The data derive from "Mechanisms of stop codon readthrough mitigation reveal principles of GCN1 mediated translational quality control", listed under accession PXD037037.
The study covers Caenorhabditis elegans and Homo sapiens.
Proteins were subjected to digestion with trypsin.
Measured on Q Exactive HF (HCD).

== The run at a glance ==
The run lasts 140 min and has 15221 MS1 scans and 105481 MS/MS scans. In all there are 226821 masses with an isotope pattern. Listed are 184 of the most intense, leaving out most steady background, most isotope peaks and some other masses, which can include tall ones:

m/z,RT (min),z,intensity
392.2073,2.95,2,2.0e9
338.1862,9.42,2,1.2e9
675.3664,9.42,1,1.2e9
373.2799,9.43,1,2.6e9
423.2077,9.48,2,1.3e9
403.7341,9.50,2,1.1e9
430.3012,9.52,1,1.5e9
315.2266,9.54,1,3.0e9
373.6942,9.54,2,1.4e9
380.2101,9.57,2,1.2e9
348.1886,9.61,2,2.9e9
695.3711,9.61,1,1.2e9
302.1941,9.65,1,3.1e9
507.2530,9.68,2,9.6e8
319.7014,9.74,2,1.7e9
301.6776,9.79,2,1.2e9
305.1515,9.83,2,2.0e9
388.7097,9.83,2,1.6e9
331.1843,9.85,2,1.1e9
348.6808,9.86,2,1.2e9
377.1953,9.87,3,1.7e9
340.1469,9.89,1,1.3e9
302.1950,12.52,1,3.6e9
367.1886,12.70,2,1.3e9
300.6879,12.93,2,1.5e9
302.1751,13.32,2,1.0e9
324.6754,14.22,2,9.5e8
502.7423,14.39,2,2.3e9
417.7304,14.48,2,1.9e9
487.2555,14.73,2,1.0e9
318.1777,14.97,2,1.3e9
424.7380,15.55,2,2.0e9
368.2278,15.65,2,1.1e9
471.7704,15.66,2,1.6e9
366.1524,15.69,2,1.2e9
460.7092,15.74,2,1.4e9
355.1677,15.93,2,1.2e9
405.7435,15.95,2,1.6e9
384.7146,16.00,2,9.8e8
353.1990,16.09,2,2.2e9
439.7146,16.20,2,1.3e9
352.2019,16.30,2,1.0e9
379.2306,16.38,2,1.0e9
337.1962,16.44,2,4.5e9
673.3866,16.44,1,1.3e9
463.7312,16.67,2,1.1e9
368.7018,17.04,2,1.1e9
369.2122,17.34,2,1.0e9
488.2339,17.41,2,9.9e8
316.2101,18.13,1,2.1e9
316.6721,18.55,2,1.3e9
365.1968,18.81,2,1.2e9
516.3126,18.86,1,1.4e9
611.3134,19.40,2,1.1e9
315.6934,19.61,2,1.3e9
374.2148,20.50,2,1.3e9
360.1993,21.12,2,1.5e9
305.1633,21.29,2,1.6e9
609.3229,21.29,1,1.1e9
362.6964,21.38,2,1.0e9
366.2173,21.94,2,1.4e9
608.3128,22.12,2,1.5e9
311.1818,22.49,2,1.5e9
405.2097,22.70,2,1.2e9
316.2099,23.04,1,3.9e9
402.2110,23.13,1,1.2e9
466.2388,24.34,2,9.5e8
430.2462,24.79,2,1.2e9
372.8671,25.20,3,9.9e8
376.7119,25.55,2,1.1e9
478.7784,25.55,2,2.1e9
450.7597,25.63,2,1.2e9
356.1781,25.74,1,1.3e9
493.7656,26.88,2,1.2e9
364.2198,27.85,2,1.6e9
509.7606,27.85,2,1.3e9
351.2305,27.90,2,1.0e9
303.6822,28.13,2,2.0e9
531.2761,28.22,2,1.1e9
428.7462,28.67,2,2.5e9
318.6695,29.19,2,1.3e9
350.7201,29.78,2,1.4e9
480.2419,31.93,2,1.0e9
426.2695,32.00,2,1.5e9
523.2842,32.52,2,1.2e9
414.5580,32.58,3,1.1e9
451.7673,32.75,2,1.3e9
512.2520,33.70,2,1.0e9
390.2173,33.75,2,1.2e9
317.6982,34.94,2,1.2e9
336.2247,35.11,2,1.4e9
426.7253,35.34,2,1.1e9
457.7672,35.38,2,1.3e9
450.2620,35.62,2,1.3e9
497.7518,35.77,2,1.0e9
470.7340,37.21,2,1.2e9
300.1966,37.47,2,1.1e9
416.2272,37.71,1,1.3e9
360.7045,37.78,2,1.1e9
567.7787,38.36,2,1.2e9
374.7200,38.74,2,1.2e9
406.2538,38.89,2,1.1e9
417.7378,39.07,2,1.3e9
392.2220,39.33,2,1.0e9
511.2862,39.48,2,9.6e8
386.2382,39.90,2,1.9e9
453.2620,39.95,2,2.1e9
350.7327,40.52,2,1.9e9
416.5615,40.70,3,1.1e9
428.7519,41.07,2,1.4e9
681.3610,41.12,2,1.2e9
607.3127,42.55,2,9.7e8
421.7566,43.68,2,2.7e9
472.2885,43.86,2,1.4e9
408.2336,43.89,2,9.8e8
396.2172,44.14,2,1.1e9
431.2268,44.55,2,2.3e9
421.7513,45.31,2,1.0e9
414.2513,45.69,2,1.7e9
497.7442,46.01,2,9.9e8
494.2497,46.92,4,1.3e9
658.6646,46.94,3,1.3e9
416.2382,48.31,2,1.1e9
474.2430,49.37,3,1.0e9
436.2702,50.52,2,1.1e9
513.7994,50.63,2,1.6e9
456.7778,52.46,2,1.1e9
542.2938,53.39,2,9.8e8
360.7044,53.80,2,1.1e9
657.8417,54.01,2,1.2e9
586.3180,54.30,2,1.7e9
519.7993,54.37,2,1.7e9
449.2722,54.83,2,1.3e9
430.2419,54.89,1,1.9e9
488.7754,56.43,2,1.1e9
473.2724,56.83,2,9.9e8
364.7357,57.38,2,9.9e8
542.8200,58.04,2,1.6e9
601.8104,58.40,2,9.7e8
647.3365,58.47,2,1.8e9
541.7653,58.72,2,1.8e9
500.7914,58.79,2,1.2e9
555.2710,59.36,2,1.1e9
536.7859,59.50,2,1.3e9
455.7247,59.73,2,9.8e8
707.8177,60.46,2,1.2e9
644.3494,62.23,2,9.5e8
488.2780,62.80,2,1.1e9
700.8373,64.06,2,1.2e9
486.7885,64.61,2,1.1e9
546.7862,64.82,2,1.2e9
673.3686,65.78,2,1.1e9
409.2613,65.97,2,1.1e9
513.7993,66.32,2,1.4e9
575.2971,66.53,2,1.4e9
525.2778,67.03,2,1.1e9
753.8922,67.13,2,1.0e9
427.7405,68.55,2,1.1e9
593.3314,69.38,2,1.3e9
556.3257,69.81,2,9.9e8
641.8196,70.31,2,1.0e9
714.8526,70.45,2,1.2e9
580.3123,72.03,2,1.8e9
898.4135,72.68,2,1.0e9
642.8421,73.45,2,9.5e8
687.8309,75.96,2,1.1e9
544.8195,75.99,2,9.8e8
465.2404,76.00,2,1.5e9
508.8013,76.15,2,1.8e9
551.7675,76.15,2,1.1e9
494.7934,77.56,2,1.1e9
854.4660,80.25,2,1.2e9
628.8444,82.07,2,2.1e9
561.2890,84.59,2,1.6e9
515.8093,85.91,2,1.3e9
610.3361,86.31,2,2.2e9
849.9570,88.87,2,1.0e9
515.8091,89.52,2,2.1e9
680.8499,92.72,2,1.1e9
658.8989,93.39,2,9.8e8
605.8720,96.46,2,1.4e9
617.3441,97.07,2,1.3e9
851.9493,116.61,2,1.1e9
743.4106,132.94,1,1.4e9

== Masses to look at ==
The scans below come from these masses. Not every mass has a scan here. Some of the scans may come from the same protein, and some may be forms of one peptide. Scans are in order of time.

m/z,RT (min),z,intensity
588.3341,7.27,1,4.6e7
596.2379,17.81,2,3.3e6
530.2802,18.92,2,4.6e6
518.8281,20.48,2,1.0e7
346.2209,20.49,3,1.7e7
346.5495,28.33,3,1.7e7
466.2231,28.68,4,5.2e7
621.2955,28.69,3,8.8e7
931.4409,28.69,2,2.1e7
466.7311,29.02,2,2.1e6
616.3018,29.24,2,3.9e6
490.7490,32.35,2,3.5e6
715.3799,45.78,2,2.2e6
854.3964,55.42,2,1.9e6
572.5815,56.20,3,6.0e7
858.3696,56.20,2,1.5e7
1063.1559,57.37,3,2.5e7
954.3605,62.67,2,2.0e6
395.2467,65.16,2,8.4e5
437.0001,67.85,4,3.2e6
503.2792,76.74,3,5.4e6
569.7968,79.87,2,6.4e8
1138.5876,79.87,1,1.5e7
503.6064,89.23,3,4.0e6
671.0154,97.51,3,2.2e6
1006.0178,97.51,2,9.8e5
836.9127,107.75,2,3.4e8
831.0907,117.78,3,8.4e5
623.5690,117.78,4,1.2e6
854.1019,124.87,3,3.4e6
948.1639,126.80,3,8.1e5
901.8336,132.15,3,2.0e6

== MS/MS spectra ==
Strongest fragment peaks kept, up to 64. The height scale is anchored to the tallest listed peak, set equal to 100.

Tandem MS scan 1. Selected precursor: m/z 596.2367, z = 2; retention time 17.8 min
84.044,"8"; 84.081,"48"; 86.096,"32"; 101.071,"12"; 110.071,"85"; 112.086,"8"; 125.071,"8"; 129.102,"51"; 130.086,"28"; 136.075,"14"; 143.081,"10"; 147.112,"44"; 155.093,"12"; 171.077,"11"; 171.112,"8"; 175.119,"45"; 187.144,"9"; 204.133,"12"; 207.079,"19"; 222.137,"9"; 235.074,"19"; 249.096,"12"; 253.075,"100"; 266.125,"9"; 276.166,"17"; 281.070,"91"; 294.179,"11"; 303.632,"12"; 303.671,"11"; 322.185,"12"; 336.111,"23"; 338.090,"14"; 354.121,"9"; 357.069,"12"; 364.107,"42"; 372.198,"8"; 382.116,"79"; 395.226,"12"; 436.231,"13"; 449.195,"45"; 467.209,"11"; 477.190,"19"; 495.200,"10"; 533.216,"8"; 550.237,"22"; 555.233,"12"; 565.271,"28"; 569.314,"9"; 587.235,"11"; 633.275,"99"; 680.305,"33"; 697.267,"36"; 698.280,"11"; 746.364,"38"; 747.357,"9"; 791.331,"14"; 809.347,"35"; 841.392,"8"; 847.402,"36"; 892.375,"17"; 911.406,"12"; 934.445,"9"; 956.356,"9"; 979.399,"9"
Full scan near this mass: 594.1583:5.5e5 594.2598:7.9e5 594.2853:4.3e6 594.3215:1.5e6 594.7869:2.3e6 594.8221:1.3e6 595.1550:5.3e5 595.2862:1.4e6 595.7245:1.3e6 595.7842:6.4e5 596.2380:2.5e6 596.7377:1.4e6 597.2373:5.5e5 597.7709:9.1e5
Fragment matches: y1 at 175.119 | y2 at 276.166 | y4 at 550.237 | y5 at 697.267 | y7 at 911.406 | b2 at 281.070 | b3 at 382.116 | b4 at 495.200 | y4-NH3 at 533.216 | y5-CH4SO at 633.275 | y6-CH4SO at 746.364 | y7-CH4SO at 847.402 | b3-H2O at 364.107 | b4-H2O at 477.190 | a2 at 253.075 | a3 at 354.121 | a4 at 467.209 | prec-H2O^2 at 587.235 | immonium L/I at 86.096 | immonium H at 110.071 | immonium R-NH3 at 112.086
Peptide: C[Pyro-carbamidomethyl]HTIM[Oxidation]NC[Carbamidomethyl]TR (prob. 0.75)
From: Succinate dehydrogenase [ubiquinone] iron-sulfur subunit, mitochondrial (SDHB, P21912, Homo sapiens), if the peptide is right

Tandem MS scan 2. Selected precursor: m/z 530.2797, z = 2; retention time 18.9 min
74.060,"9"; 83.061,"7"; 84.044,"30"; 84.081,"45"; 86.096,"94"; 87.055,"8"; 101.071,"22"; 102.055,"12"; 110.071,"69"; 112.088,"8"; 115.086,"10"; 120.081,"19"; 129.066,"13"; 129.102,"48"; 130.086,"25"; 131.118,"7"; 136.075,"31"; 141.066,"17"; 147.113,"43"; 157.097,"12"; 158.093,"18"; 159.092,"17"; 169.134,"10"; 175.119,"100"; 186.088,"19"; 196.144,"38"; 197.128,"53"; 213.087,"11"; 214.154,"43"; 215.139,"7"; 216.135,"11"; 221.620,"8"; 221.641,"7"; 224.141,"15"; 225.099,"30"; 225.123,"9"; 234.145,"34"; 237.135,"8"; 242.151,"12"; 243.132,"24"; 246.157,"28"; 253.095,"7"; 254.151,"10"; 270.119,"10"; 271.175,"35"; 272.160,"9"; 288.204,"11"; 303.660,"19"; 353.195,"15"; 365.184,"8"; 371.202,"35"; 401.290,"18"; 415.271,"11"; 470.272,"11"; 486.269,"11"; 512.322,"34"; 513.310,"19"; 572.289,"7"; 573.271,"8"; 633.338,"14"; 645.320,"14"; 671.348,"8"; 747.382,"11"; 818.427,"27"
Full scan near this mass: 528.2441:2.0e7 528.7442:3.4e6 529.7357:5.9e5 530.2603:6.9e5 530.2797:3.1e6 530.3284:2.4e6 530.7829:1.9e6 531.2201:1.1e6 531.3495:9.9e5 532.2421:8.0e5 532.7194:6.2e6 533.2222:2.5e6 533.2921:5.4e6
Fragment matches: y1 at 147.113 | y2 at 234.145 | y3 at 371.202 | y4 at 470.272 | y5 at 633.338 | y6 at 747.382 | y7 at 818.427 | b2 at 242.151 | y1-H2O at 129.102 | y1-NH3 at 130.086 | y2-H2O at 216.135 | y3-H2O at 353.195 | y6-H2O^2 at 365.184 | b2-H2O at 224.141 | b2-NH3 at 225.123 | b5-H2O at 572.289 | b5-NH3 at 573.271 | b6-H2O at 671.348 | a1 at 101.071 | a2 at 214.154 | immonium Q-NH3 at 84.044 | immonium K-NH3 at 84.081 | immonium L/I at 86.096 | immonium N at 87.055 | immonium H at 110.071 | immonium Y at 136.075
Peptide: QLANYVHSK (prob. 0.99)
From: Alpha-galactosidase A (GLA, P06280, Homo sapiens)

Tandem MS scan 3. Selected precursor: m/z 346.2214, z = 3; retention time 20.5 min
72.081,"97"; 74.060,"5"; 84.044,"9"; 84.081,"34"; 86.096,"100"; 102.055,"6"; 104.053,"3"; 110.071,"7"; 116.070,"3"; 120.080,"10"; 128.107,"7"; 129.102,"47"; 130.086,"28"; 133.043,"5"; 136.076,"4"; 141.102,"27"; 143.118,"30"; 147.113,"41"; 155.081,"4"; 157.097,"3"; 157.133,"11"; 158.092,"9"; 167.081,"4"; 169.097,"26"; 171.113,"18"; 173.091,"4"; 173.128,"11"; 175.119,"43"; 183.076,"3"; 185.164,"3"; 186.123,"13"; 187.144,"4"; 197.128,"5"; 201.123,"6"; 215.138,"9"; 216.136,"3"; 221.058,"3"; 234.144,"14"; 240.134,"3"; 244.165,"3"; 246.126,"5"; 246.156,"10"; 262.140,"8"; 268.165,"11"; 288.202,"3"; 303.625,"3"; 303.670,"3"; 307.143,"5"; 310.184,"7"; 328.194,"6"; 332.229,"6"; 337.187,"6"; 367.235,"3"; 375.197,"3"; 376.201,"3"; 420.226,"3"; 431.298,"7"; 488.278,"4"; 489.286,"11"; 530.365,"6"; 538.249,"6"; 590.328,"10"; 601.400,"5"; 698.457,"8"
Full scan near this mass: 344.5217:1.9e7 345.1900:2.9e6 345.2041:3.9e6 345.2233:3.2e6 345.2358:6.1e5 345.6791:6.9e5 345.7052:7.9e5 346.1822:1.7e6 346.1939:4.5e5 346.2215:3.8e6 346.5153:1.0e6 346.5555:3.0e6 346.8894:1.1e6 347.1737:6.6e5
Fragment matches: y1 at 147.113 | y1^2 at 74.060 | y2 at 332.229 | y3 at 431.298 | y4 at 530.365 | y5 at 601.400 | y6 at 698.457 | b2 at 171.113 | b3 at 268.165 | y1-H2O at 129.102 | y1-NH3 at 130.086 | b6-H2O at 489.286 | a2 at 143.118 | internal APA at 240.134 | internal APAP at 337.187 | internal PAVV at 367.235 | immonium V at 72.081 | immonium K-NH3 at 84.081
Peptide: VAPAPAVVK[Carbamidomethyl]K (prob. 0.90)
From: Large ribosomal subunit protein eL8 (RPL7A, P62424, Homo sapiens)

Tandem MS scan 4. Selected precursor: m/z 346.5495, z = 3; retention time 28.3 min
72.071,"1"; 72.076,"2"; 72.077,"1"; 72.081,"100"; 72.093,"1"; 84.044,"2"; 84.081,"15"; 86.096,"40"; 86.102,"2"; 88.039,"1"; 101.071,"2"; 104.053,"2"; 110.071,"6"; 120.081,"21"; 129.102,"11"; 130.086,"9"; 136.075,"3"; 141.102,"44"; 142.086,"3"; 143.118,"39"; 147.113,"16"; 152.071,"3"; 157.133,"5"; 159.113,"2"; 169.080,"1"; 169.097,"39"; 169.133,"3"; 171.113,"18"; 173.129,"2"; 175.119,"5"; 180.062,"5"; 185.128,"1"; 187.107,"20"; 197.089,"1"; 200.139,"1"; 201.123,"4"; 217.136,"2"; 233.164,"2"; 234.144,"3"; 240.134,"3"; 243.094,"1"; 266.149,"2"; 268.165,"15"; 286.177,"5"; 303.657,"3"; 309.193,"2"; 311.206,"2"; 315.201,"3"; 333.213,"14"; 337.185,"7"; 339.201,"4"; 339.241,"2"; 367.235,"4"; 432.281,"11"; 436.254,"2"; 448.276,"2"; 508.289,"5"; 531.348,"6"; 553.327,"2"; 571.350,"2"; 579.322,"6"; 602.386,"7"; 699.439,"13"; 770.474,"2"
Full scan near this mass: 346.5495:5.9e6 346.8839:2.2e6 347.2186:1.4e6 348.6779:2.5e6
Relative to scan 3, this peptide measures about 0.98 Da heavier. Shared peaks include scan 3's b2, b3 and y1. Shifted by that mass: scan 3's y2 to 333.213, y3 to 432.281, y4 to 531.348, y5 to 602.386, y6 to 699.439.
Fragment matches: y1 at 147.113 | y2 at 333.213 | y3 at 432.281 | y4 at 531.348 | y5 at 602.386 | y6 at 699.439 | y7 at 770.474 | b2 at 171.113 | b3 at 268.165 | b4 at 339.201 | b5 at 436.254 | y1-H2O at 129.102 | y1-NH3 at 130.086 | y2-H2O at 315.201 | a2 at 143.118 | a4 at 311.206 | internal AP-CO at 141.102 | internal AP at 169.097 | internal APA at 240.134 | internal PAP at 266.149 | internal VK[Carboxymethyl] at 286.177 | internal APAP at 337.185 | internal PAVV at 367.235 | immonium V at 72.081 | immonium K-NH3 at 84.081
Peptide: VAPAPAVVK[Carboxymethyl]K (prob. 0.75)
From: Large ribosomal subunit protein eL8 (RPL7A, P62424, Homo sapiens), if the peptide is right

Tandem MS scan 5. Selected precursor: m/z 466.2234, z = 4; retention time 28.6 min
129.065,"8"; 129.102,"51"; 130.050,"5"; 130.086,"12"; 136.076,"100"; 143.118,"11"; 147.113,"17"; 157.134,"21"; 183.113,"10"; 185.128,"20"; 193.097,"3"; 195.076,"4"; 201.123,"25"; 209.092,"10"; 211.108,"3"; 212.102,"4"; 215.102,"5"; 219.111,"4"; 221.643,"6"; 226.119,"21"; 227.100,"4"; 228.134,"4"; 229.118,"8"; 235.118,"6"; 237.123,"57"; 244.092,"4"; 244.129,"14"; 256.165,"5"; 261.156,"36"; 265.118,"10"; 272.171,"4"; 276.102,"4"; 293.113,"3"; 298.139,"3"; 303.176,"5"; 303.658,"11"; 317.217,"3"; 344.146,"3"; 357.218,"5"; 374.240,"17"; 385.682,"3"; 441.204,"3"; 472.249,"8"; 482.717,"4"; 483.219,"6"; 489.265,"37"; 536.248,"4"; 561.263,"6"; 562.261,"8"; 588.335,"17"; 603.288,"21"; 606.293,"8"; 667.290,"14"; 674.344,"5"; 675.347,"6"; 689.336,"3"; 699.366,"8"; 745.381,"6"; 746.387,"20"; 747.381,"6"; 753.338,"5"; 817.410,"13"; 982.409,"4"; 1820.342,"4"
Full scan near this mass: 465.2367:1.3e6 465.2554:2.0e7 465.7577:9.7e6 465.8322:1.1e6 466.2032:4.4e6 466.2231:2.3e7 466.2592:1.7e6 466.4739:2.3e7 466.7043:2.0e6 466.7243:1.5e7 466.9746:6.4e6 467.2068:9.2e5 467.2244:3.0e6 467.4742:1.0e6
Fragment matches: y1 at 147.113 | y2 at 261.156 | y3 at 374.240 | y4 at 489.265 | y5 at 588.335 | b2 at 129.065 | b3 at 244.092 | b6 at 606.293 | b6^2 at 303.658 | b7 at 753.338 | b8^2 at 441.204 | y1-H2O at 129.102 | y1-NH3 at 130.086 | y2-NH3 at 244.129 | y3-NH3 at 357.218 | y4-NH3 at 472.249 | y6-H2O at 699.366 | b5-H2O^2 at 226.119 | b7-CH4SO at 689.336 | b9-H2O^2 at 482.717 | b9-NH3^2 at 483.219 | internal EV-CO at 201.123 | internal EV-H2O at 211.108 | internal VD at 215.102 | internal LN at 228.134 | internal EV at 229.118 | internal PH at 235.118 | internal TY-CO at 237.123 | internal TY at 265.118 | internal M[Oxidation]Q at 276.102 | internal YE at 293.113 | internal EVD at 344.146 | immonium Y at 136.076
Peptide: AGDKPHM[Oxidation]QTYEVDLNK (prob. 0.99)
From: Succinate dehydrogenase [ubiquinone] iron-sulfur subunit, mitochondrial (SDHB, P21912, Homo sapiens)
Likely also present: LAALEEQR [z=2] - b2 at 185.128 | b3 at 256.165 | y2 at 303.176 | y4 at 561.263 | y5 at 674.344 | y6 at 745.381

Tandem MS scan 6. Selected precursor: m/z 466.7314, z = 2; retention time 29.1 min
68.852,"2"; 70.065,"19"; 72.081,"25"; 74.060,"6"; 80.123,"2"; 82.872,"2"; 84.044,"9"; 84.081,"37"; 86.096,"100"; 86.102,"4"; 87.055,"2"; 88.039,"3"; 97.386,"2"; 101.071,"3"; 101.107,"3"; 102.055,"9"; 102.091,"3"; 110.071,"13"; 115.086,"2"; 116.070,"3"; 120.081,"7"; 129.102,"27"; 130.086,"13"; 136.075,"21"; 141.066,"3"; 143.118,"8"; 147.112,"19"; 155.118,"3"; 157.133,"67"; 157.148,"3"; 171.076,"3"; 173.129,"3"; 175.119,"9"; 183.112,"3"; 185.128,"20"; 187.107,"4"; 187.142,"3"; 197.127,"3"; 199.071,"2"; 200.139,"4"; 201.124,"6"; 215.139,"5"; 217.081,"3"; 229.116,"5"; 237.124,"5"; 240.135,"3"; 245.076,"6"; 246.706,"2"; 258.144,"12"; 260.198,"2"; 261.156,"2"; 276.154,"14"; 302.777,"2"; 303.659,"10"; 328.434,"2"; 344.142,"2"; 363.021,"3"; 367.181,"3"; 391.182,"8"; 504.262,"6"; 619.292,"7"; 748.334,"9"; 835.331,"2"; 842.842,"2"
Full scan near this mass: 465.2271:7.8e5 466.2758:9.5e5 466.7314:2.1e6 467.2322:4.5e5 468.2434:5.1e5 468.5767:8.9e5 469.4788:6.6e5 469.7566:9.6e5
Fragment matches: y1 at 147.112 | y2 at 276.154 | y3 at 391.182 | y4 at 504.262 | y5 at 619.292 | y6 at 748.334 | b2 at 185.128 | y1-H2O at 129.102 | y1-NH3 at 130.086 | y2-H2O at 258.144 | a2 at 157.133 | internal DI-CO at 201.124 | internal ED-CO at 217.081 | internal DI at 229.116 | internal ED at 245.076 | internal DID at 344.142 | immonium E-H2O at 84.044 | immonium K-NH3 at 84.081 | immonium L/I at 86.096 | immonium D at 88.039 | immonium K at 101.107 | immonium E at 102.055
Peptide: ALEDIDEK (prob. 0.99)
From: Nesprin-2 (SYNE2, Q8WXH0, Homo sapiens)

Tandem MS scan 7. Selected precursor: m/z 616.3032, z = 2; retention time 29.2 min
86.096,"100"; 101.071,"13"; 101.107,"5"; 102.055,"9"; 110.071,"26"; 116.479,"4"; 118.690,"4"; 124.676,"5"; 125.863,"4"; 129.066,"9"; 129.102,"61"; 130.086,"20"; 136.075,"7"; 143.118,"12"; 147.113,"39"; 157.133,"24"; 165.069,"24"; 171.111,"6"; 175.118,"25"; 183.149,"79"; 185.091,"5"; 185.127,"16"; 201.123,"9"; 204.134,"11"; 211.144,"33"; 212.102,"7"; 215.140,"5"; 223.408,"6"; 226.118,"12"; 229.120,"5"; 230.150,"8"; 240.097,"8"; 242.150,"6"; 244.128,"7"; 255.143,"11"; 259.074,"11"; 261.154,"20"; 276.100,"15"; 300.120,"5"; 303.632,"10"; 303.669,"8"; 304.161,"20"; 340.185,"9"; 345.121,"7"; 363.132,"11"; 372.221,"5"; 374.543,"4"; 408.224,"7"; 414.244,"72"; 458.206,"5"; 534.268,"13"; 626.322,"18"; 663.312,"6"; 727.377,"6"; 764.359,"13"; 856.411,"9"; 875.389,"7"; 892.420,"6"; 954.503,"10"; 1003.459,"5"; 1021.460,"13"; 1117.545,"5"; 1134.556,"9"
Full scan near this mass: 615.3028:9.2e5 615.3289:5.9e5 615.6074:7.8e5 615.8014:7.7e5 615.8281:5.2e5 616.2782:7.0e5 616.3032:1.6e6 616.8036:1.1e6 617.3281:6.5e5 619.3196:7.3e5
Fragment matches: y1 at 147.113 | y2 at 261.154 | y4 at 534.268 | y5 at 663.312 | y6 at 764.359 | y7 at 892.420 | y8 at 1021.460 | y9 at 1134.556 | b2 at 211.144 | b3 at 340.185 | y1-H2O at 129.102 | y1-NH3 at 130.086 | y2-NH3 at 244.128 | y7-NH3 at 875.389 | y8-H2O at 1003.459 | a2 at 183.149 | immonium L/I at 86.096 | immonium Q at 101.071 | immonium K at 101.107 | immonium E at 102.055
Peptide: PLEQTEC[Carbamidomethyl]LNK (prob. 0.99)
From: Nesprin-2 (SYNE2, Q8WXH0, Homo sapiens)

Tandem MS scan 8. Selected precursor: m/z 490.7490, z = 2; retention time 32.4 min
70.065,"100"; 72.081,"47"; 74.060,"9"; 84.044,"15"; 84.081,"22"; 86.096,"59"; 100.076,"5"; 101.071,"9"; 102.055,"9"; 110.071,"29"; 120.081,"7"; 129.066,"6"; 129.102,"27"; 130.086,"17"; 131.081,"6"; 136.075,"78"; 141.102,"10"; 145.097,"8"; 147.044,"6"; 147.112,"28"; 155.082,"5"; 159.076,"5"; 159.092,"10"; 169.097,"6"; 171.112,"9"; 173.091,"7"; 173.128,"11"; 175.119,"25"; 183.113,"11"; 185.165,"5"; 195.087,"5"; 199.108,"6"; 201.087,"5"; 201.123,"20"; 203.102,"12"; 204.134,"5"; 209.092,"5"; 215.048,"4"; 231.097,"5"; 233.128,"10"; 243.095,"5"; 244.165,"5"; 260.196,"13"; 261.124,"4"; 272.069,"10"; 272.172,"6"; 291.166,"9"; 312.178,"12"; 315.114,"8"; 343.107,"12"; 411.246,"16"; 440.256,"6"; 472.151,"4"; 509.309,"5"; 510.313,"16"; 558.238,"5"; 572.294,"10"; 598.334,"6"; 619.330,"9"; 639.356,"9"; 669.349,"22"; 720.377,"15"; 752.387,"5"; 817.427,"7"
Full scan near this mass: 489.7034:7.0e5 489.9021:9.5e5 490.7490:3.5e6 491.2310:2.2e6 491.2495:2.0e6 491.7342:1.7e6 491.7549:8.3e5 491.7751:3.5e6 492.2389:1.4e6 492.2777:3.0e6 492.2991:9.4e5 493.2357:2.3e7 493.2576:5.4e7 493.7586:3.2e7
Fragment matches: y1 at 147.112 | y2 at 260.196 | y5 at 619.330 | y6 at 720.377 | y7 at 817.427 | b2 at 261.124 | y1-H2O at 129.102 | y1-NH3 at 130.086 | a2 at 233.128 | internal PTTEE at 558.238 | immonium P at 70.065 | immonium T at 74.060 | immonium E-H2O at 84.044 | immonium K-NH3 at 84.081 | immonium L/I at 86.096 | immonium E at 102.055 | immonium Y at 136.075
Peptide: YPTTEELK (prob. 0.99)
From: Nesprin-2 (SYNE2, Q8WXH0, Homo sapiens)

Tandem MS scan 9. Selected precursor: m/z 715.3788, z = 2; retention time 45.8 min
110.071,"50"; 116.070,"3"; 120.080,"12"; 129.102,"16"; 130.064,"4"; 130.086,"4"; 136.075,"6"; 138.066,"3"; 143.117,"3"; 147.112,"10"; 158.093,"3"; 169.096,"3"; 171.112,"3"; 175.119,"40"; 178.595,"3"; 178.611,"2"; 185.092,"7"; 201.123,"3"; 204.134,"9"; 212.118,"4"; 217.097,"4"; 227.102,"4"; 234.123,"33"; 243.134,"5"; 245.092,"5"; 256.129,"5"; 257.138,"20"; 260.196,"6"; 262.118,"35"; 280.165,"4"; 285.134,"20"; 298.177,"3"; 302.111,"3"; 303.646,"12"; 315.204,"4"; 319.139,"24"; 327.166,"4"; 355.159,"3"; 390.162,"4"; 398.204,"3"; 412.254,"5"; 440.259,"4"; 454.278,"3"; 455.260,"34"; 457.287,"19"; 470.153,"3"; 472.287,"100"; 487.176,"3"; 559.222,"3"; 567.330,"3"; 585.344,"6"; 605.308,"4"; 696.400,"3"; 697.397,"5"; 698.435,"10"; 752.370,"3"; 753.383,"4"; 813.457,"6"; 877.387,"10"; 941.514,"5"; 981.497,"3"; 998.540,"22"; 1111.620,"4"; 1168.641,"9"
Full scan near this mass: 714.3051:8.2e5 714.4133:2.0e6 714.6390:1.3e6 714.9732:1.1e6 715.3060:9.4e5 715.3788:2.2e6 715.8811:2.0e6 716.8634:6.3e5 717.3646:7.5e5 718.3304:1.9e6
Fragment matches: y1 at 175.119 | y3 at 457.287 | y4 at 585.344 | y5 at 698.435 | y6 at 813.457 | y7 at 941.514 | y8 at 998.540 | y9 at 1111.620 | y10 at 1168.641 | b2 at 262.118 | b3 at 319.139 | y1-NH3 at 158.093 | y3-NH3 at 440.259 | b2-NH3 at 245.092 | b3-NH3 at 302.111 | a2 at 234.123 | immonium F at 120.080
Peptide: NFGIGQDIQPK[Carbamidomethyl]R (prob. 0.75)
From: Large ribosomal subunit protein eL8 (RPL7A, P62424, Homo sapiens), if the peptide is right

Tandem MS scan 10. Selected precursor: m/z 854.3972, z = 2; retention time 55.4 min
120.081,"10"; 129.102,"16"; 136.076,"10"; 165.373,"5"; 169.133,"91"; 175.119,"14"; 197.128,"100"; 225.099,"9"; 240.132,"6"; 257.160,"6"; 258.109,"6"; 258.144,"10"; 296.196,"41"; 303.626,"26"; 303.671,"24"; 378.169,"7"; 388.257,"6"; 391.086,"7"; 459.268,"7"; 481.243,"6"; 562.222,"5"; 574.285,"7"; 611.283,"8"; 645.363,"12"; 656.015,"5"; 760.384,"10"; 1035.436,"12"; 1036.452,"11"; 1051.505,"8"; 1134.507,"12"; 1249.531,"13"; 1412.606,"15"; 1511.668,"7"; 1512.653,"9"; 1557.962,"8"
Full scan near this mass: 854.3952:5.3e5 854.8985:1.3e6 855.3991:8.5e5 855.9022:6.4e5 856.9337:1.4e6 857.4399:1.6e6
Fragment matches: y3 at 388.257 | y5 at 645.363 | y6 at 760.384 | y8 at 1035.436 | y9 at 1134.507 | y10 at 1249.531 | y11 at 1412.606 | y12 at 1511.668 | b2 at 197.128 | b3 at 296.196 | b4 at 459.268 | b5 at 574.285 | y1-H2O at 129.102 | y2-H2O at 257.160 | y2-NH3 at 258.144 | a2 at 169.133 | internal QE at 258.109 | internal VYD at 378.169 | immonium Y at 136.076
Peptide: PVVYDVC[Carbamidomethyl]DDQEIQK (prob. 0.99)
From: Nesprin-2 (SYNE2, Q8WXH0, Homo sapiens)

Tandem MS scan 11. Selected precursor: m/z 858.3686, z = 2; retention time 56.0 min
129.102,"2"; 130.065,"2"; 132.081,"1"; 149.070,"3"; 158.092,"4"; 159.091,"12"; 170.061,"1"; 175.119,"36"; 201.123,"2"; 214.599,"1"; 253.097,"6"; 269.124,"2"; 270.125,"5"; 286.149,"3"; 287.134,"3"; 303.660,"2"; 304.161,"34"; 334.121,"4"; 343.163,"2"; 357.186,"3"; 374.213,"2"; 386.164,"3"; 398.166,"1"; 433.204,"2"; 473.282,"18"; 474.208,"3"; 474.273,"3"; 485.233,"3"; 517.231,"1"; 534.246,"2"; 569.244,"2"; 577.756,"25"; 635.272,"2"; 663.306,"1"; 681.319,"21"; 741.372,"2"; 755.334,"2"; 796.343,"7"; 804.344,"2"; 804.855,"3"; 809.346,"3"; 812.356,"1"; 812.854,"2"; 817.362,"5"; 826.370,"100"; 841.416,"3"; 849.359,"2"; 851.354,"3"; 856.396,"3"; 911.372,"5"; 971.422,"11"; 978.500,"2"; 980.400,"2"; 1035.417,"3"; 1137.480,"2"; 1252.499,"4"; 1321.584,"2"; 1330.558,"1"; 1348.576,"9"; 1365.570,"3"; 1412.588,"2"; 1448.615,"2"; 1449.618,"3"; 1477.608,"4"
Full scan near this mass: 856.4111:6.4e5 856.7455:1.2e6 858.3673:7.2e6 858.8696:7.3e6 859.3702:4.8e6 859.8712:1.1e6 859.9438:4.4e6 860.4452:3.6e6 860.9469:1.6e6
Fragment matches: y1 at 175.119 | y2 at 304.161 | y3 at 433.204 | y4 at 534.246 | y5 at 681.319 | y6 at 796.343 | y7 at 911.372 | y9^2 at 577.756 | y10^2 at 635.272 | b2 at 334.121 | b8 at 1035.417 | b11 at 1412.588 | y1-NH3 at 158.092 | y2-H2O at 286.149 | y2-NH3 at 287.134 | y5-H2O at 663.306 | y9-NH3 at 1137.480 | y9-NH3^2 at 569.244 | y10-NH3 at 1252.499 | b2-CH4SO at 270.125 | b7-CH4SO at 856.396 | b8-CH4SO at 971.422 | b11-CH4SO at 1348.576 | prec-CH4SO^2 at 826.370 | prec-H2O^2 at 849.359 | immonium W at 159.091
Peptide: WM[Oxidation]IDSRDDFTEER (prob. 0.99)
From: Succinate dehydrogenase [ubiquinone] iron-sulfur subunit, mitochondrial (SDHB, P21912, Homo sapiens)

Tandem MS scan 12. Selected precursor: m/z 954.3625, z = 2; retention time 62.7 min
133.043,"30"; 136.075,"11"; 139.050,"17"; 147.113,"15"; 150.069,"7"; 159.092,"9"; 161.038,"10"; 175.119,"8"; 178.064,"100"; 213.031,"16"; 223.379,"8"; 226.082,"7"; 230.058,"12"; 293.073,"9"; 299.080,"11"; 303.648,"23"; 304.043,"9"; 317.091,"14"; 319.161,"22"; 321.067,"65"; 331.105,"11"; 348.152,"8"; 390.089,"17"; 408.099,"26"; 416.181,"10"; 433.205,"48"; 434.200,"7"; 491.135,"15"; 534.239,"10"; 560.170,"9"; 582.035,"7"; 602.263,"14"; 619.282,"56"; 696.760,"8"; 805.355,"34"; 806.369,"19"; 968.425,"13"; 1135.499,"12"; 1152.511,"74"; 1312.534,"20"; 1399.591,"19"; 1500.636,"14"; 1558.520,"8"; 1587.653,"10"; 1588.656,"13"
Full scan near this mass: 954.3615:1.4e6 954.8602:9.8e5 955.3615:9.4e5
Fragment matches: y1 at 147.113 | y3 at 319.161 | y4 at 433.205 | y5 at 619.282 | y6 at 805.355 | y7 at 968.425 | y9 at 1152.511 | y10 at 1312.534 | y11 at 1399.591 | y12 at 1500.636 | y13 at 1587.653 | b2 at 321.067 | b3 at 408.099 | y4-NH3 at 416.181 | y5-NH3 at 602.263 | y9-NH3 at 1135.499 | b3-H2O at 390.089 | b4-H2O at 491.135 | a1 at 133.043 | a2 at 293.073 | internal PSY at 348.152 | immonium Y at 136.075 | immonium W at 159.092 | y13 M+1 at 1588.656
Peptide: C[Carbamidomethyl]C[Carbamidomethyl]STSC[Carbamidomethyl]PSYWWNGDK (prob. 0.99)
From: Succinate dehydrogenase [ubiquinone] iron-sulfur subunit, mitochondrial (SDHB, P21912, Homo sapiens)

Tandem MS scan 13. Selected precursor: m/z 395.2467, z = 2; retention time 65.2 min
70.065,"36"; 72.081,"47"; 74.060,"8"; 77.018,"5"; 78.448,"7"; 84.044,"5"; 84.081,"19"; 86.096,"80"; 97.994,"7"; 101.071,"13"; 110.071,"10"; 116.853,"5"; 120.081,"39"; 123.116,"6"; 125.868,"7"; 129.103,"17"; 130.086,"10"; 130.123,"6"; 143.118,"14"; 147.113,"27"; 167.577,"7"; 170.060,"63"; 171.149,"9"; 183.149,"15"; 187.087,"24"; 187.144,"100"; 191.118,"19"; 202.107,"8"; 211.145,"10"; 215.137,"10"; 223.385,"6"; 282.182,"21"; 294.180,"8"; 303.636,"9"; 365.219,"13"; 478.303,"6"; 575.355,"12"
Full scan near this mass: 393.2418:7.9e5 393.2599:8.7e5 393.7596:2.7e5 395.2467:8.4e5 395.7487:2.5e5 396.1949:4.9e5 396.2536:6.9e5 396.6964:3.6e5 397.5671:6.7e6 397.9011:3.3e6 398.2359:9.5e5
Fragment matches: y1 at 147.113 | y2 at 294.180 | y3 at 365.219 | y4 at 478.303 | y5 at 575.355 | b2 at 215.137 | y1-H2O at 129.103 | y1-NH3 at 130.086 | a1 at 74.060 | a2 at 187.144 | internal LP-CO at 183.149 | internal LP at 211.145 | internal PIA at 282.182 | immonium P at 70.065 | immonium K-NH3 at 84.081 | immonium L/I at 86.096 | immonium F at 120.081
Peptide: TLPIAFK (prob. 0.90); else PLTAIFK (prob. 0.05)
The evidence is split between these peptides.
From: Runt-related transcription factor 1 (RUNX1, Q01196, Homo sapiens)

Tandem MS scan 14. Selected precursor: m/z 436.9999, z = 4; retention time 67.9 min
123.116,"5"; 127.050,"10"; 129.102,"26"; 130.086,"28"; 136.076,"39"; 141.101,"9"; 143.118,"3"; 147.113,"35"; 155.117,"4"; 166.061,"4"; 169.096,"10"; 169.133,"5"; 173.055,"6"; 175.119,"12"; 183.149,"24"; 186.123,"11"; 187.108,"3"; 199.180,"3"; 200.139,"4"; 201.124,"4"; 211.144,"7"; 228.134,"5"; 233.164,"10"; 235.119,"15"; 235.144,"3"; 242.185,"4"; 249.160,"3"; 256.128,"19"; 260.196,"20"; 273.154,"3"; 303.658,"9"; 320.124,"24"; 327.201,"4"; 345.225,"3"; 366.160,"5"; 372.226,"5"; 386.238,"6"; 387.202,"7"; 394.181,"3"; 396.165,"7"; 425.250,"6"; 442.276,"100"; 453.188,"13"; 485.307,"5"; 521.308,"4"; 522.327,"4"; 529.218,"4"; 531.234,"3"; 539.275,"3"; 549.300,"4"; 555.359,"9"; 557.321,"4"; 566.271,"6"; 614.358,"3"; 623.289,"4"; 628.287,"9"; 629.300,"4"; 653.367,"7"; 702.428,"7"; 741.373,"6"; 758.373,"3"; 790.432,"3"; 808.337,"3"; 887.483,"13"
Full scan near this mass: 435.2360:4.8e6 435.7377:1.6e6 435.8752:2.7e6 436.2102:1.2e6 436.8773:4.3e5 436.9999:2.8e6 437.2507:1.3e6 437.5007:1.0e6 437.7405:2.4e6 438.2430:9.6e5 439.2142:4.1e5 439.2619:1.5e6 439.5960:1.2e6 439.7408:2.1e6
Fragment matches: y1 at 147.113 | y2 at 260.196 | y4 at 522.327 | y5 at 653.367 | y6 at 790.432 | y7 at 887.483 | y13^3 at 549.300 | b2 at 187.108 | b3 at 372.226 | b4 at 485.307 | y1-H2O at 129.102 | y1-NH3 at 130.086 | y2-H2O at 242.185 | y6-NH3^2 at 387.202 | b2-H2O at 169.096 | internal PHM at 366.160 | internal SK[Carbamidomethyl]I at 386.238 | internal MYV at 394.181 | internal HMYV at 531.234 | internal PHMYV at 628.287 | internal PHMYVI at 741.373 | immonium Y at 136.076
Peptide: VSK[Carbamidomethyl]IYPLPHMYVIK (prob. 0.80); else [Carbamidomethyl]-VSKIYPLPHMYVIK (prob. 0.10)
The fragments leave the site open.
From: Succinate dehydrogenase [ubiquinone] iron-sulfur subunit, mitochondrial (SDHB, P21912, Homo sapiens)

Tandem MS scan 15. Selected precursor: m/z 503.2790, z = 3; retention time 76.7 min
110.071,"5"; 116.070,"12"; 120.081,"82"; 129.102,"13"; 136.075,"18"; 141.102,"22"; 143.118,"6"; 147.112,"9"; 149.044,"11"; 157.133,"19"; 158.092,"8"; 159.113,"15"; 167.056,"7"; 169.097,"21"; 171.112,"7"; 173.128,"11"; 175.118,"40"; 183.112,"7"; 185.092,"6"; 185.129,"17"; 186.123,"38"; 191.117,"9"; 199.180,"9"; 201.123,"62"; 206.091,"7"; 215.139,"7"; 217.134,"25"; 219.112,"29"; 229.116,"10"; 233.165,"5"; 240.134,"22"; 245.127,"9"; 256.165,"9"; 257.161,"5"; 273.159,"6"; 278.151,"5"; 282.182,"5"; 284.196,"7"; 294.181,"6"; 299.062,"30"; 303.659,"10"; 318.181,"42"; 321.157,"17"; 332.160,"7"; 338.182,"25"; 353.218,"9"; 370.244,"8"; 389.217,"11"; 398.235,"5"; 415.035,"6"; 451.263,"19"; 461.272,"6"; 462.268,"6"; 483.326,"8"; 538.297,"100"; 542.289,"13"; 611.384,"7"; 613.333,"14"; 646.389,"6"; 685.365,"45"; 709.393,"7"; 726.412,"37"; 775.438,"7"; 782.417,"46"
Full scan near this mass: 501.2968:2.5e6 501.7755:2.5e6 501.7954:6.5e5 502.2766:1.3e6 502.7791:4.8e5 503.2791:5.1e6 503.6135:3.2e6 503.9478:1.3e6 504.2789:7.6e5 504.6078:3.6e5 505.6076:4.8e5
Fragment matches: y1 at 175.118 | y2 at 338.182 | y3 at 451.263 | y4 at 538.297 | y5 at 685.365 | y6 at 782.417 | b2 at 185.129 | b3 at 370.244 | b4 at 483.326 | b5 at 611.384 | b6 at 726.412 | y1-NH3 at 158.092 | y2-NH3 at 321.157 | b3-NH3 at 353.218 | b4-H2O^2 at 233.165 | b6-NH3 at 709.393 | a2 at 157.133 | internal SL-CO at 173.128 | internal SL-H2O at 183.112 | internal SL at 201.123 | internal PF-CO at 217.134 | internal PF at 245.127 | internal AK[Carbamidomethyl] at 257.161 | internal PFS at 332.160 | internal K[Carbamidomethyl]LQD at 542.289 | immonium F at 120.081 | immonium Y at 136.075
Peptide: LAK[Carbamidomethyl]LQDPFSLYR (prob. 0.70); else [Carbamidomethyl]-LAKLQDPFSLYR (prob. 0.05)
The fragments leave the site open.
From: Succinate dehydrogenase [ubiquinone] iron-sulfur subunit, mitochondrial (SDHB, P21912, Homo sapiens), if the peptide is right

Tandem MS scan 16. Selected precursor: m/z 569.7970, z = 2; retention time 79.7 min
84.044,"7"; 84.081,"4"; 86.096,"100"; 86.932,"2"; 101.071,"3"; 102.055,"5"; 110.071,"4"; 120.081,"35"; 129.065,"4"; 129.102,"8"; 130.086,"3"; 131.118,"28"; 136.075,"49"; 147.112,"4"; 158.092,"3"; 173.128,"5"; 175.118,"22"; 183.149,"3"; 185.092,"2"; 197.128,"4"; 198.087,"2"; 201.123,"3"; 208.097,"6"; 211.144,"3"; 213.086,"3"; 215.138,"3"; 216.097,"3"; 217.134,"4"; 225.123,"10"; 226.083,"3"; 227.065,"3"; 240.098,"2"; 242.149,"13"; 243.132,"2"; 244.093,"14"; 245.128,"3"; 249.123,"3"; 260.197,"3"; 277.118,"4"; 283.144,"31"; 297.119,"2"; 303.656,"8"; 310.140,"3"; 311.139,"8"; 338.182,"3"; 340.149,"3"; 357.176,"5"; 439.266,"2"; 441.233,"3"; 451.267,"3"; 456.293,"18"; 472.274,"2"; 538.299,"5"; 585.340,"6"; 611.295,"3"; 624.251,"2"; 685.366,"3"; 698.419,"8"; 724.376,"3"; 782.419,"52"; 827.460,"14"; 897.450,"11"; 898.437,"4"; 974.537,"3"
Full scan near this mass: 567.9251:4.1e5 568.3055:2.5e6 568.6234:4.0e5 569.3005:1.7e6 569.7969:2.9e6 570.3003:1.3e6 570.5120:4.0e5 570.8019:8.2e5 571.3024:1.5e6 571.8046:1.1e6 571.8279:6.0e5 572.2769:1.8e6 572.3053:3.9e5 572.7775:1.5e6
Fragment matches: y1 at 175.118 | y2 at 338.182 | y3 at 451.267 | y4 at 538.299 | y5 at 685.366 | y6 at 782.419 | y7 at 897.450 | b2 at 242.149 | b3 at 357.176 | y1-NH3 at 158.092 | b2-NH3 at 225.123 | b3-NH3 at 340.149 | internal SL-CO at 173.128 | internal DP-CO at 185.092 | internal SL at 201.123 | internal DP at 213.086 | internal QD-CO at 216.097 | internal PF-CO at 217.134 | internal QD at 244.093 | internal PF at 245.128 | immonium Q-NH3 at 84.044 | immonium L/I at 86.096 | immonium Q at 101.071 | immonium F at 120.081 | immonium Y at 136.075
Peptide: LQDPFSLYR (prob. 0.99)
From: Succinate dehydrogenase [ubiquinone] iron-sulfur subunit, mitochondrial (SDHB, P21912, Homo sapiens)

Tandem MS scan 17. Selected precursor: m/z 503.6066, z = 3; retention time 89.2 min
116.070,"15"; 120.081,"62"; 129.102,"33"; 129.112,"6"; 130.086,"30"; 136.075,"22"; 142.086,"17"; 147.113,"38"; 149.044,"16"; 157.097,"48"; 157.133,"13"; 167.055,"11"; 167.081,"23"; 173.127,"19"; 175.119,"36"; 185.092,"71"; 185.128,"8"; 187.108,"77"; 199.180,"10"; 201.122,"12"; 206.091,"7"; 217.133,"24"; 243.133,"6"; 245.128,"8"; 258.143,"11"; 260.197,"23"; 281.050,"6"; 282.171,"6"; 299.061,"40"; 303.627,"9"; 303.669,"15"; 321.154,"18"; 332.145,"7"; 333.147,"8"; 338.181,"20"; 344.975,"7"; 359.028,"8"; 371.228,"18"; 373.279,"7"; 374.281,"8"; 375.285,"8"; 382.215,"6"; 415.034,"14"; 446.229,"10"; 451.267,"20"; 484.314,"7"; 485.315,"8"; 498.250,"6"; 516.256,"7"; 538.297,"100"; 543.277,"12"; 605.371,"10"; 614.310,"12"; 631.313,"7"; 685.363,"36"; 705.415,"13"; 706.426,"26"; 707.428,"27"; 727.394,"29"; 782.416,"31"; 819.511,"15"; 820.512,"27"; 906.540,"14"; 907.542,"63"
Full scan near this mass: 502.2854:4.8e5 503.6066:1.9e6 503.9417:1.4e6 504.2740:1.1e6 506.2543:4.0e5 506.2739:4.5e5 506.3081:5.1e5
Against scan 16, this peptide measures about 370.22 Da heavier. Recurring here: scan 16's y1, y2, y3, y4, y5 and y6. Shifted by that mass: scan 16's b3 to 727.394 (b6 here).
Fragment matches: y1 at 175.119 | y2 at 338.181 | y3 at 451.267 | y4 at 538.297 | y5 at 685.363 | y6 at 782.416 | b2 at 185.128 | b3 at 371.228 | b4 at 484.314 | b6 at 727.394 | y2-NH3 at 321.154 | a2 at 157.133 | internal K[Carboxymethyl]LQD at 543.277 | immonium F at 120.081 | immonium R at 129.112 | immonium Y at 136.075
Peptide: LAK[Carboxymethyl]LQDPFSLYR (prob. 0.70)
From: Succinate dehydrogenase [ubiquinone] iron-sulfur subunit, mitochondrial (SDHB, P21912, Homo sapiens), if the peptide is right

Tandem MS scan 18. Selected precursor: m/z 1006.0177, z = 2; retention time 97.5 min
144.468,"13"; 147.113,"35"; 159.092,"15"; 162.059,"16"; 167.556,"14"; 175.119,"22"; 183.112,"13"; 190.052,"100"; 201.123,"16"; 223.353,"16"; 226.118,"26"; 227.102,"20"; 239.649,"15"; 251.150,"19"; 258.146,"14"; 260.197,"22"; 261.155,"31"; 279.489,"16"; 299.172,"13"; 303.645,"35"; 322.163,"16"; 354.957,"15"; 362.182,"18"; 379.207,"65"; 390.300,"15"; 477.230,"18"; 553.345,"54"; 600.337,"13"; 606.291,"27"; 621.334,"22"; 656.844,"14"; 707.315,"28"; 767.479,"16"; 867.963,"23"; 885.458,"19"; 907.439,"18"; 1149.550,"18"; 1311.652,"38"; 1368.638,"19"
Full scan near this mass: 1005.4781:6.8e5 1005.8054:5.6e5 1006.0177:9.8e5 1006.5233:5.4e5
Fragment matches: y1 at 147.113 | y2 at 261.155 | y4 at 477.230 | y6 at 707.315 | y8 at 907.439 | y10 at 1149.550 | y15^2 at 885.458 | b3 at 379.207 | b5 at 621.334 | b3-NH3 at 362.182
Peptide: IQHLEQLLESITESENK (prob. 0.99)
From: Nesprin-2 (SYNE2, Q8WXH0, Homo sapiens)

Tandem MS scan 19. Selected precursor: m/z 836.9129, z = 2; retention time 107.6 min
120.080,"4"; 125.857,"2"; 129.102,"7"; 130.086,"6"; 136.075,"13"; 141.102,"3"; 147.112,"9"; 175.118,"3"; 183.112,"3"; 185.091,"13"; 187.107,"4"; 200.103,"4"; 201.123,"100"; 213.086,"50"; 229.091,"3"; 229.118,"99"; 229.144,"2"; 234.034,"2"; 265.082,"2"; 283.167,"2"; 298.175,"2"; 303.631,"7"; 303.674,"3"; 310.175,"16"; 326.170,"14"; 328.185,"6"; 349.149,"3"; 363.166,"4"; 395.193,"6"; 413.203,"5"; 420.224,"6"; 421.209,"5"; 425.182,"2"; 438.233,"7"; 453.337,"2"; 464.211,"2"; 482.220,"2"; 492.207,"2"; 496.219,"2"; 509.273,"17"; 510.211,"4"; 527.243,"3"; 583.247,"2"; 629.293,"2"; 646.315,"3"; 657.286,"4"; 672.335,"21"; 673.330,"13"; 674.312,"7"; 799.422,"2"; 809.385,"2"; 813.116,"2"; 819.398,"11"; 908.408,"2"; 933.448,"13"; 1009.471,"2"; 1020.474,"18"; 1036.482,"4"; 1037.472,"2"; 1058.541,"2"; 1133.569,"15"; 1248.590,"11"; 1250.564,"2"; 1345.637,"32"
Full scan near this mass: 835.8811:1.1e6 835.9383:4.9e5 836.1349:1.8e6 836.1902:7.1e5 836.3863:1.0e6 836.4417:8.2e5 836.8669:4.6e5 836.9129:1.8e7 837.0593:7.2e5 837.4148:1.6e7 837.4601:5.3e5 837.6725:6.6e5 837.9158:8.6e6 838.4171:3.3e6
Fragment matches: y1 at 147.112 | y2 at 310.175 | y3 at 438.233 | y4 at 509.273 | y5 at 672.335 | y6 at 819.398 | y7 at 933.448 | y8 at 1020.474 | y9 at 1133.569 | y10 at 1248.590 | y11 at 1345.637 | y11^2 at 673.330 | b2 at 229.118 | b3 at 328.185 | y1-H2O at 129.102 | y1-NH3 at 130.086 | y3-H2O at 420.224 | y3-NH3 at 421.209 | a2 at 201.123 | internal PD-CO at 185.091 | internal AQ at 200.103 | internal PD at 213.086 | internal PDL at 326.170 | internal SNF at 349.149 | internal YAQ at 363.166 | internal PDLS at 413.203 | internal NFY at 425.182 | internal NFYA at 496.219 | internal PDLSN at 527.243 | internal PDLSNF at 674.312 | immonium F at 120.080 | immonium Y at 136.075
Peptide: DLVPDLSNFYAQYK (prob. 0.99)
From: Succinate dehydrogenase [ubiquinone] iron-sulfur subunit, mitochondrial (SDHB, P21912, Homo sapiens)

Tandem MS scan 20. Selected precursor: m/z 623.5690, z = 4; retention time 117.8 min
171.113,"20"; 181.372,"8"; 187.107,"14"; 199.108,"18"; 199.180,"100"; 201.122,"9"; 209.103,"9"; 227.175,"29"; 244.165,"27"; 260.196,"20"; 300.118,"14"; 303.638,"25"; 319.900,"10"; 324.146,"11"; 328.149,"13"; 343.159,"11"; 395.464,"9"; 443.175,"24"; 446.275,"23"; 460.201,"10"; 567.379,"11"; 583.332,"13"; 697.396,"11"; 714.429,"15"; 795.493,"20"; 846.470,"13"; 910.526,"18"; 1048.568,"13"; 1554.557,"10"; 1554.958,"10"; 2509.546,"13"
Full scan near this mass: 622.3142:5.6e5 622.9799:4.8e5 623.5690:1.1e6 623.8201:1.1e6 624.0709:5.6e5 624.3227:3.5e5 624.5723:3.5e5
Fragment matches: y2 at 260.196 | y3 at 446.275 | y4 at 583.332 | y6 at 795.493 | b2 at 227.175 | a2 at 199.180 | internal PT-CO at 171.113 | internal PT at 199.108 | internal AH at 209.103 | internal HW at 324.146 | internal PTE at 328.149 | internal NDL at 343.159 | internal PTED at 443.175
Peptide: LLPTEDQSFNDLAHDVIHWIK (prob. 0.90)
From: Nesprin-2 (SYNE2, Q8WXH0, Homo sapiens)

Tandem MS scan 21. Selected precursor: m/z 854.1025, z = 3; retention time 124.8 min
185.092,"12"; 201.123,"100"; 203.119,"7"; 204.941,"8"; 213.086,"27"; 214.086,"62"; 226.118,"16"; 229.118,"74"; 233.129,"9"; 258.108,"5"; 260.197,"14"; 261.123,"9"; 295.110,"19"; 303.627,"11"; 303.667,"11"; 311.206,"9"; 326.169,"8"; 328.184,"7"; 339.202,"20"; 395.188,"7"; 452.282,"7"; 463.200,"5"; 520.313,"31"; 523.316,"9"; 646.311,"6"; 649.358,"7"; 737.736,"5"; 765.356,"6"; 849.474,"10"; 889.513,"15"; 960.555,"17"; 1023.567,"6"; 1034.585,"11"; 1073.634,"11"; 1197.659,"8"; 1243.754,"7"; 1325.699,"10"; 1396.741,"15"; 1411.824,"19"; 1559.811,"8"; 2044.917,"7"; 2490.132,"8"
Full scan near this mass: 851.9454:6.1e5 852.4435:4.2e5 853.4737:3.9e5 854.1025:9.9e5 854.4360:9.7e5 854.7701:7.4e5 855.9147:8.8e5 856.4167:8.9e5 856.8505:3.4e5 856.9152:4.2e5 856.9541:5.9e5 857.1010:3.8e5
Against scan 19, this peptide measures about 887.47 Da heavier. Shared peaks include scan 19's b2 and b3. Moved by the same mass: scan 19's y1 to 1034.585 (y8 here), y2 to 1197.659 (y9 here), y3 to 1325.699 (y10 here), y4 to 1396.741 (y11 here), y5 to 1559.811 (y12 here).
Fragment matches: y2 at 260.197 | y4 at 520.313 | y5 at 649.358 | y7 at 849.474 | y8 at 1034.585 | y9 at 1197.659 | y10 at 1325.699 | y11 at 1396.741 | y12 at 1559.811 | b2 at 229.118 | b3 at 328.184 | a2 at 201.123 | internal PD-CO at 185.092 | internal PD at 213.086 | internal PY-CO at 233.129 | internal PY at 261.123 | internal PDL at 326.169
Peptide: DLVPDLSNFYAQYK[Carbamidomethyl]SIEPYLK (prob. 0.90)
From: Succinate dehydrogenase [ubiquinone] iron-sulfur subunit, mitochondrial (SDHB, P21912, Homo sapiens)

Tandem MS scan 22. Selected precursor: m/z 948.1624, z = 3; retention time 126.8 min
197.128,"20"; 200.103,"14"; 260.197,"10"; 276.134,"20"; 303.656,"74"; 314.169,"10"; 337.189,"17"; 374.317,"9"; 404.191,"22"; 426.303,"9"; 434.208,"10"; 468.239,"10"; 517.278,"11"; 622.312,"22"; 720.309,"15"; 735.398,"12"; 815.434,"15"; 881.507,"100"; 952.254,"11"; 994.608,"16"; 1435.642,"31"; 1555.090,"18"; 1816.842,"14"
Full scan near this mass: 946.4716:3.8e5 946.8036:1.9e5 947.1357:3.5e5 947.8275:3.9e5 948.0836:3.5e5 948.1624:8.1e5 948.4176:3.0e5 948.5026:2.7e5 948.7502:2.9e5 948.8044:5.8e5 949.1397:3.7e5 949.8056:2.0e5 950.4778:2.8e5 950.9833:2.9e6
Fragment matches: y2 at 260.197 | y8 at 881.507 | y9 at 994.608 | b2 at 276.134 | b3 at 404.191 | b4 at 517.278 | b7 at 815.434 | internal LAE at 314.169
Peptide: FQQLANISM[Oxidation]SGNNLAEILPPALQDIK at M+1 (prob. 0.75); else FQQLANISM[Oxidation]SGNN[Deamidated]LAEILPPALQDIK (prob. 0.10); else FQQLANISM[Oxidation]SGN[Deamidated]NLAEILPPALQDIK (prob. 0.05)
Either deamidation, or the instrument picked a heavier isotope.
From: Nesprin-2 (SYNE2, Q8WXH0, Homo sapiens)

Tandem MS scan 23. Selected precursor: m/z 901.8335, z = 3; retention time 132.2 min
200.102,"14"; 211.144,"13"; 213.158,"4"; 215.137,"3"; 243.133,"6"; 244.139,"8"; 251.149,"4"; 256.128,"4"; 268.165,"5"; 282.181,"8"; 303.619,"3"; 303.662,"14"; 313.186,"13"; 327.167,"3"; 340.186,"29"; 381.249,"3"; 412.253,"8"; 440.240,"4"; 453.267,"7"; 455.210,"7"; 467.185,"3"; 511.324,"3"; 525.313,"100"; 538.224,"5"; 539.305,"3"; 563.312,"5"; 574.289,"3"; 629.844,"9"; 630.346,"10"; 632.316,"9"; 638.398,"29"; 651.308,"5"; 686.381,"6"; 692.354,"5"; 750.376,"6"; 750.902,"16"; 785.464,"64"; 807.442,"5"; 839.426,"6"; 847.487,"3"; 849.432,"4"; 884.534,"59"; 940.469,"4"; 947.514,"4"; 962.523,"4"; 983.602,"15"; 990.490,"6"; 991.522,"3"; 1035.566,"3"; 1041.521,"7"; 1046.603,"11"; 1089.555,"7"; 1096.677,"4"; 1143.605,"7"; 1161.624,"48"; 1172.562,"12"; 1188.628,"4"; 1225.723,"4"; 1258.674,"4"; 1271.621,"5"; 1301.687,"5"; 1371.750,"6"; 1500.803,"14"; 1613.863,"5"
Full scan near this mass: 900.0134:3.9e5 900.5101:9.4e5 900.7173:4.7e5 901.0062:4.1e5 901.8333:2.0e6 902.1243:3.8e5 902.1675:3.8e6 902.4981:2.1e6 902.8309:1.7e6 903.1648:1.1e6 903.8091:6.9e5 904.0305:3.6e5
Fragment matches: y5 at 632.316 | y8 at 991.522 | b2 at 200.102 | b3 at 313.186 | b4 at 412.253 | b5 at 511.324 | b9 at 947.514 | b10 at 1046.603 | b11 at 1161.624 | b12 at 1258.674 | b12^2 at 629.844 | b13 at 1371.750 | b13^2 at 686.381 | b14 at 1500.803 | b14^2 at 750.902 | b15 at 1613.863 | b15^2 at 807.442 | b11-H2O at 1143.605 | internal PIE at 340.186 | internal PIEL at 453.267 | internal DPIE at 455.210 | internal HDVD at 467.185 | b12^2 M+1 at 630.346
Peptide: AQLVVIAHDVDPIELVVFLP[Oxidation]ALC[Carbamidomethyl]R (prob. 0.70)
From: Large ribosomal subunit protein eL8 (RPL7A, P62424, Homo sapiens), if the peptide is right

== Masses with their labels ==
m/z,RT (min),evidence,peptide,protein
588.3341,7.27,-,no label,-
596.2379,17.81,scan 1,C[Pyro-carbamidomethyl]HTIM[Oxidation]NC[Carbamidomethyl]TR (uncertain),"SDHB, if the peptide is right"
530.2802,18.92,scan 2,QLANYVHSK,GLA
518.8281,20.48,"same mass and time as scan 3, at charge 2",VAPAPAVVK[Carbamidomethyl]K,RPL7A
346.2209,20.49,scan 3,VAPAPAVVK[Carbamidomethyl]K,RPL7A
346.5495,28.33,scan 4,VAPAPAVVK[Carboxymethyl]K (uncertain),"RPL7A, if the peptide is right"
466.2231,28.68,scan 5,AGDKPHM[Oxidation]QTYEVDLNK,SDHB
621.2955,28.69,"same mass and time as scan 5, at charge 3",AGDKPHM[Oxidation]QTYEVDLNK,SDHB
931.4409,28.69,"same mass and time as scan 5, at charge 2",AGDKPHM[Oxidation]QTYEVDLNK,SDHB
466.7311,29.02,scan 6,ALEDIDEK,SYNE2
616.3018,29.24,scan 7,PLEQTEC[Carbamidomethyl]LNK,SYNE2
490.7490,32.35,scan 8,YPTTEELK,SYNE2
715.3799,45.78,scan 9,NFGIGQDIQPK[Carbamidomethyl]R (uncertain),"RPL7A, if the peptide is right"
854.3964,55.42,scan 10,PVVYDVC[Carbamidomethyl]DDQEIQK,SYNE2
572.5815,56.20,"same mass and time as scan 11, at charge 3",WM[Oxidation]IDSRDDFTEER,SDHB
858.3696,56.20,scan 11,WM[Oxidation]IDSRDDFTEER,SDHB
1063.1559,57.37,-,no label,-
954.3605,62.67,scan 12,C[Carbamidomethyl]C[Carbamidomethyl]STSC[Carbamidomethyl]PSYWWNGDK,SDHB
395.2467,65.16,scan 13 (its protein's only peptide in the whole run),TLPIAFK,RUNX1 (rests on one peptide)
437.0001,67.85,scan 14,VSK[Carbamidomethyl]IYPLPHMYVIK (site uncertain),SDHB
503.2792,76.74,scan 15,LAK[Carbamidomethyl]LQDPFSLYR (uncertain),"SDHB, if the peptide is right"
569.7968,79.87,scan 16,LQDPFSLYR,SDHB
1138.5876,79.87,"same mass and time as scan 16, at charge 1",LQDPFSLYR,SDHB
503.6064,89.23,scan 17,LAK[Carboxymethyl]LQDPFSLYR (uncertain),"SDHB, if the peptide is right"
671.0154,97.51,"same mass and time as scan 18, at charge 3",IQHLEQLLESITESENK,SYNE2
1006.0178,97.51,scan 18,IQHLEQLLESITESENK,SYNE2
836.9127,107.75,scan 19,DLVPDLSNFYAQYK,SDHB
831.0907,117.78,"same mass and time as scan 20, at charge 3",LLPTEDQSFNDLAHDVIHWIK,SYNE2
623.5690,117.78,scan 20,LLPTEDQSFNDLAHDVIHWIK,SYNE2
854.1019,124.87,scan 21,DLVPDLSNFYAQYK[Carbamidomethyl]SIEPYLK,SDHB
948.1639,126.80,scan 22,FQQLANISM[Oxidation]SGNNLAEILPPALQDIK at M+1 (uncertain),SYNE2
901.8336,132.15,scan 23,AQLVVIAHDVDPIELVVFLP[Oxidation]ALC[Carbamidomethyl]R (uncertain),"RPL7A, if the peptide is right"

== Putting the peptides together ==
- Scans 5, 11, 12, 14, 16, 19 and 21: 7 peptides of Succinate dehydrogenase [ubiquinone] iron-sulfur subunit, mitochondrial (SDHB, P21912, Homo sapiens). These scans cover residues 52-67, 124-158, 191-205, 218-230 and 234-242 of its 280 residues. Scans 1, 15 and 17 may belong here too.
- Scans 6, 7, 8, 10, 18, 20 and 22: 7 peptides of Nesprin-2 (SYNE2, Q8WXH0, Homo sapiens). These scans cover residues 2038-2058, 2474-2483, 3667-3674, 4492-4499, 5162-5178, 5408-5433 and 6048-6061 of its 6885 residues.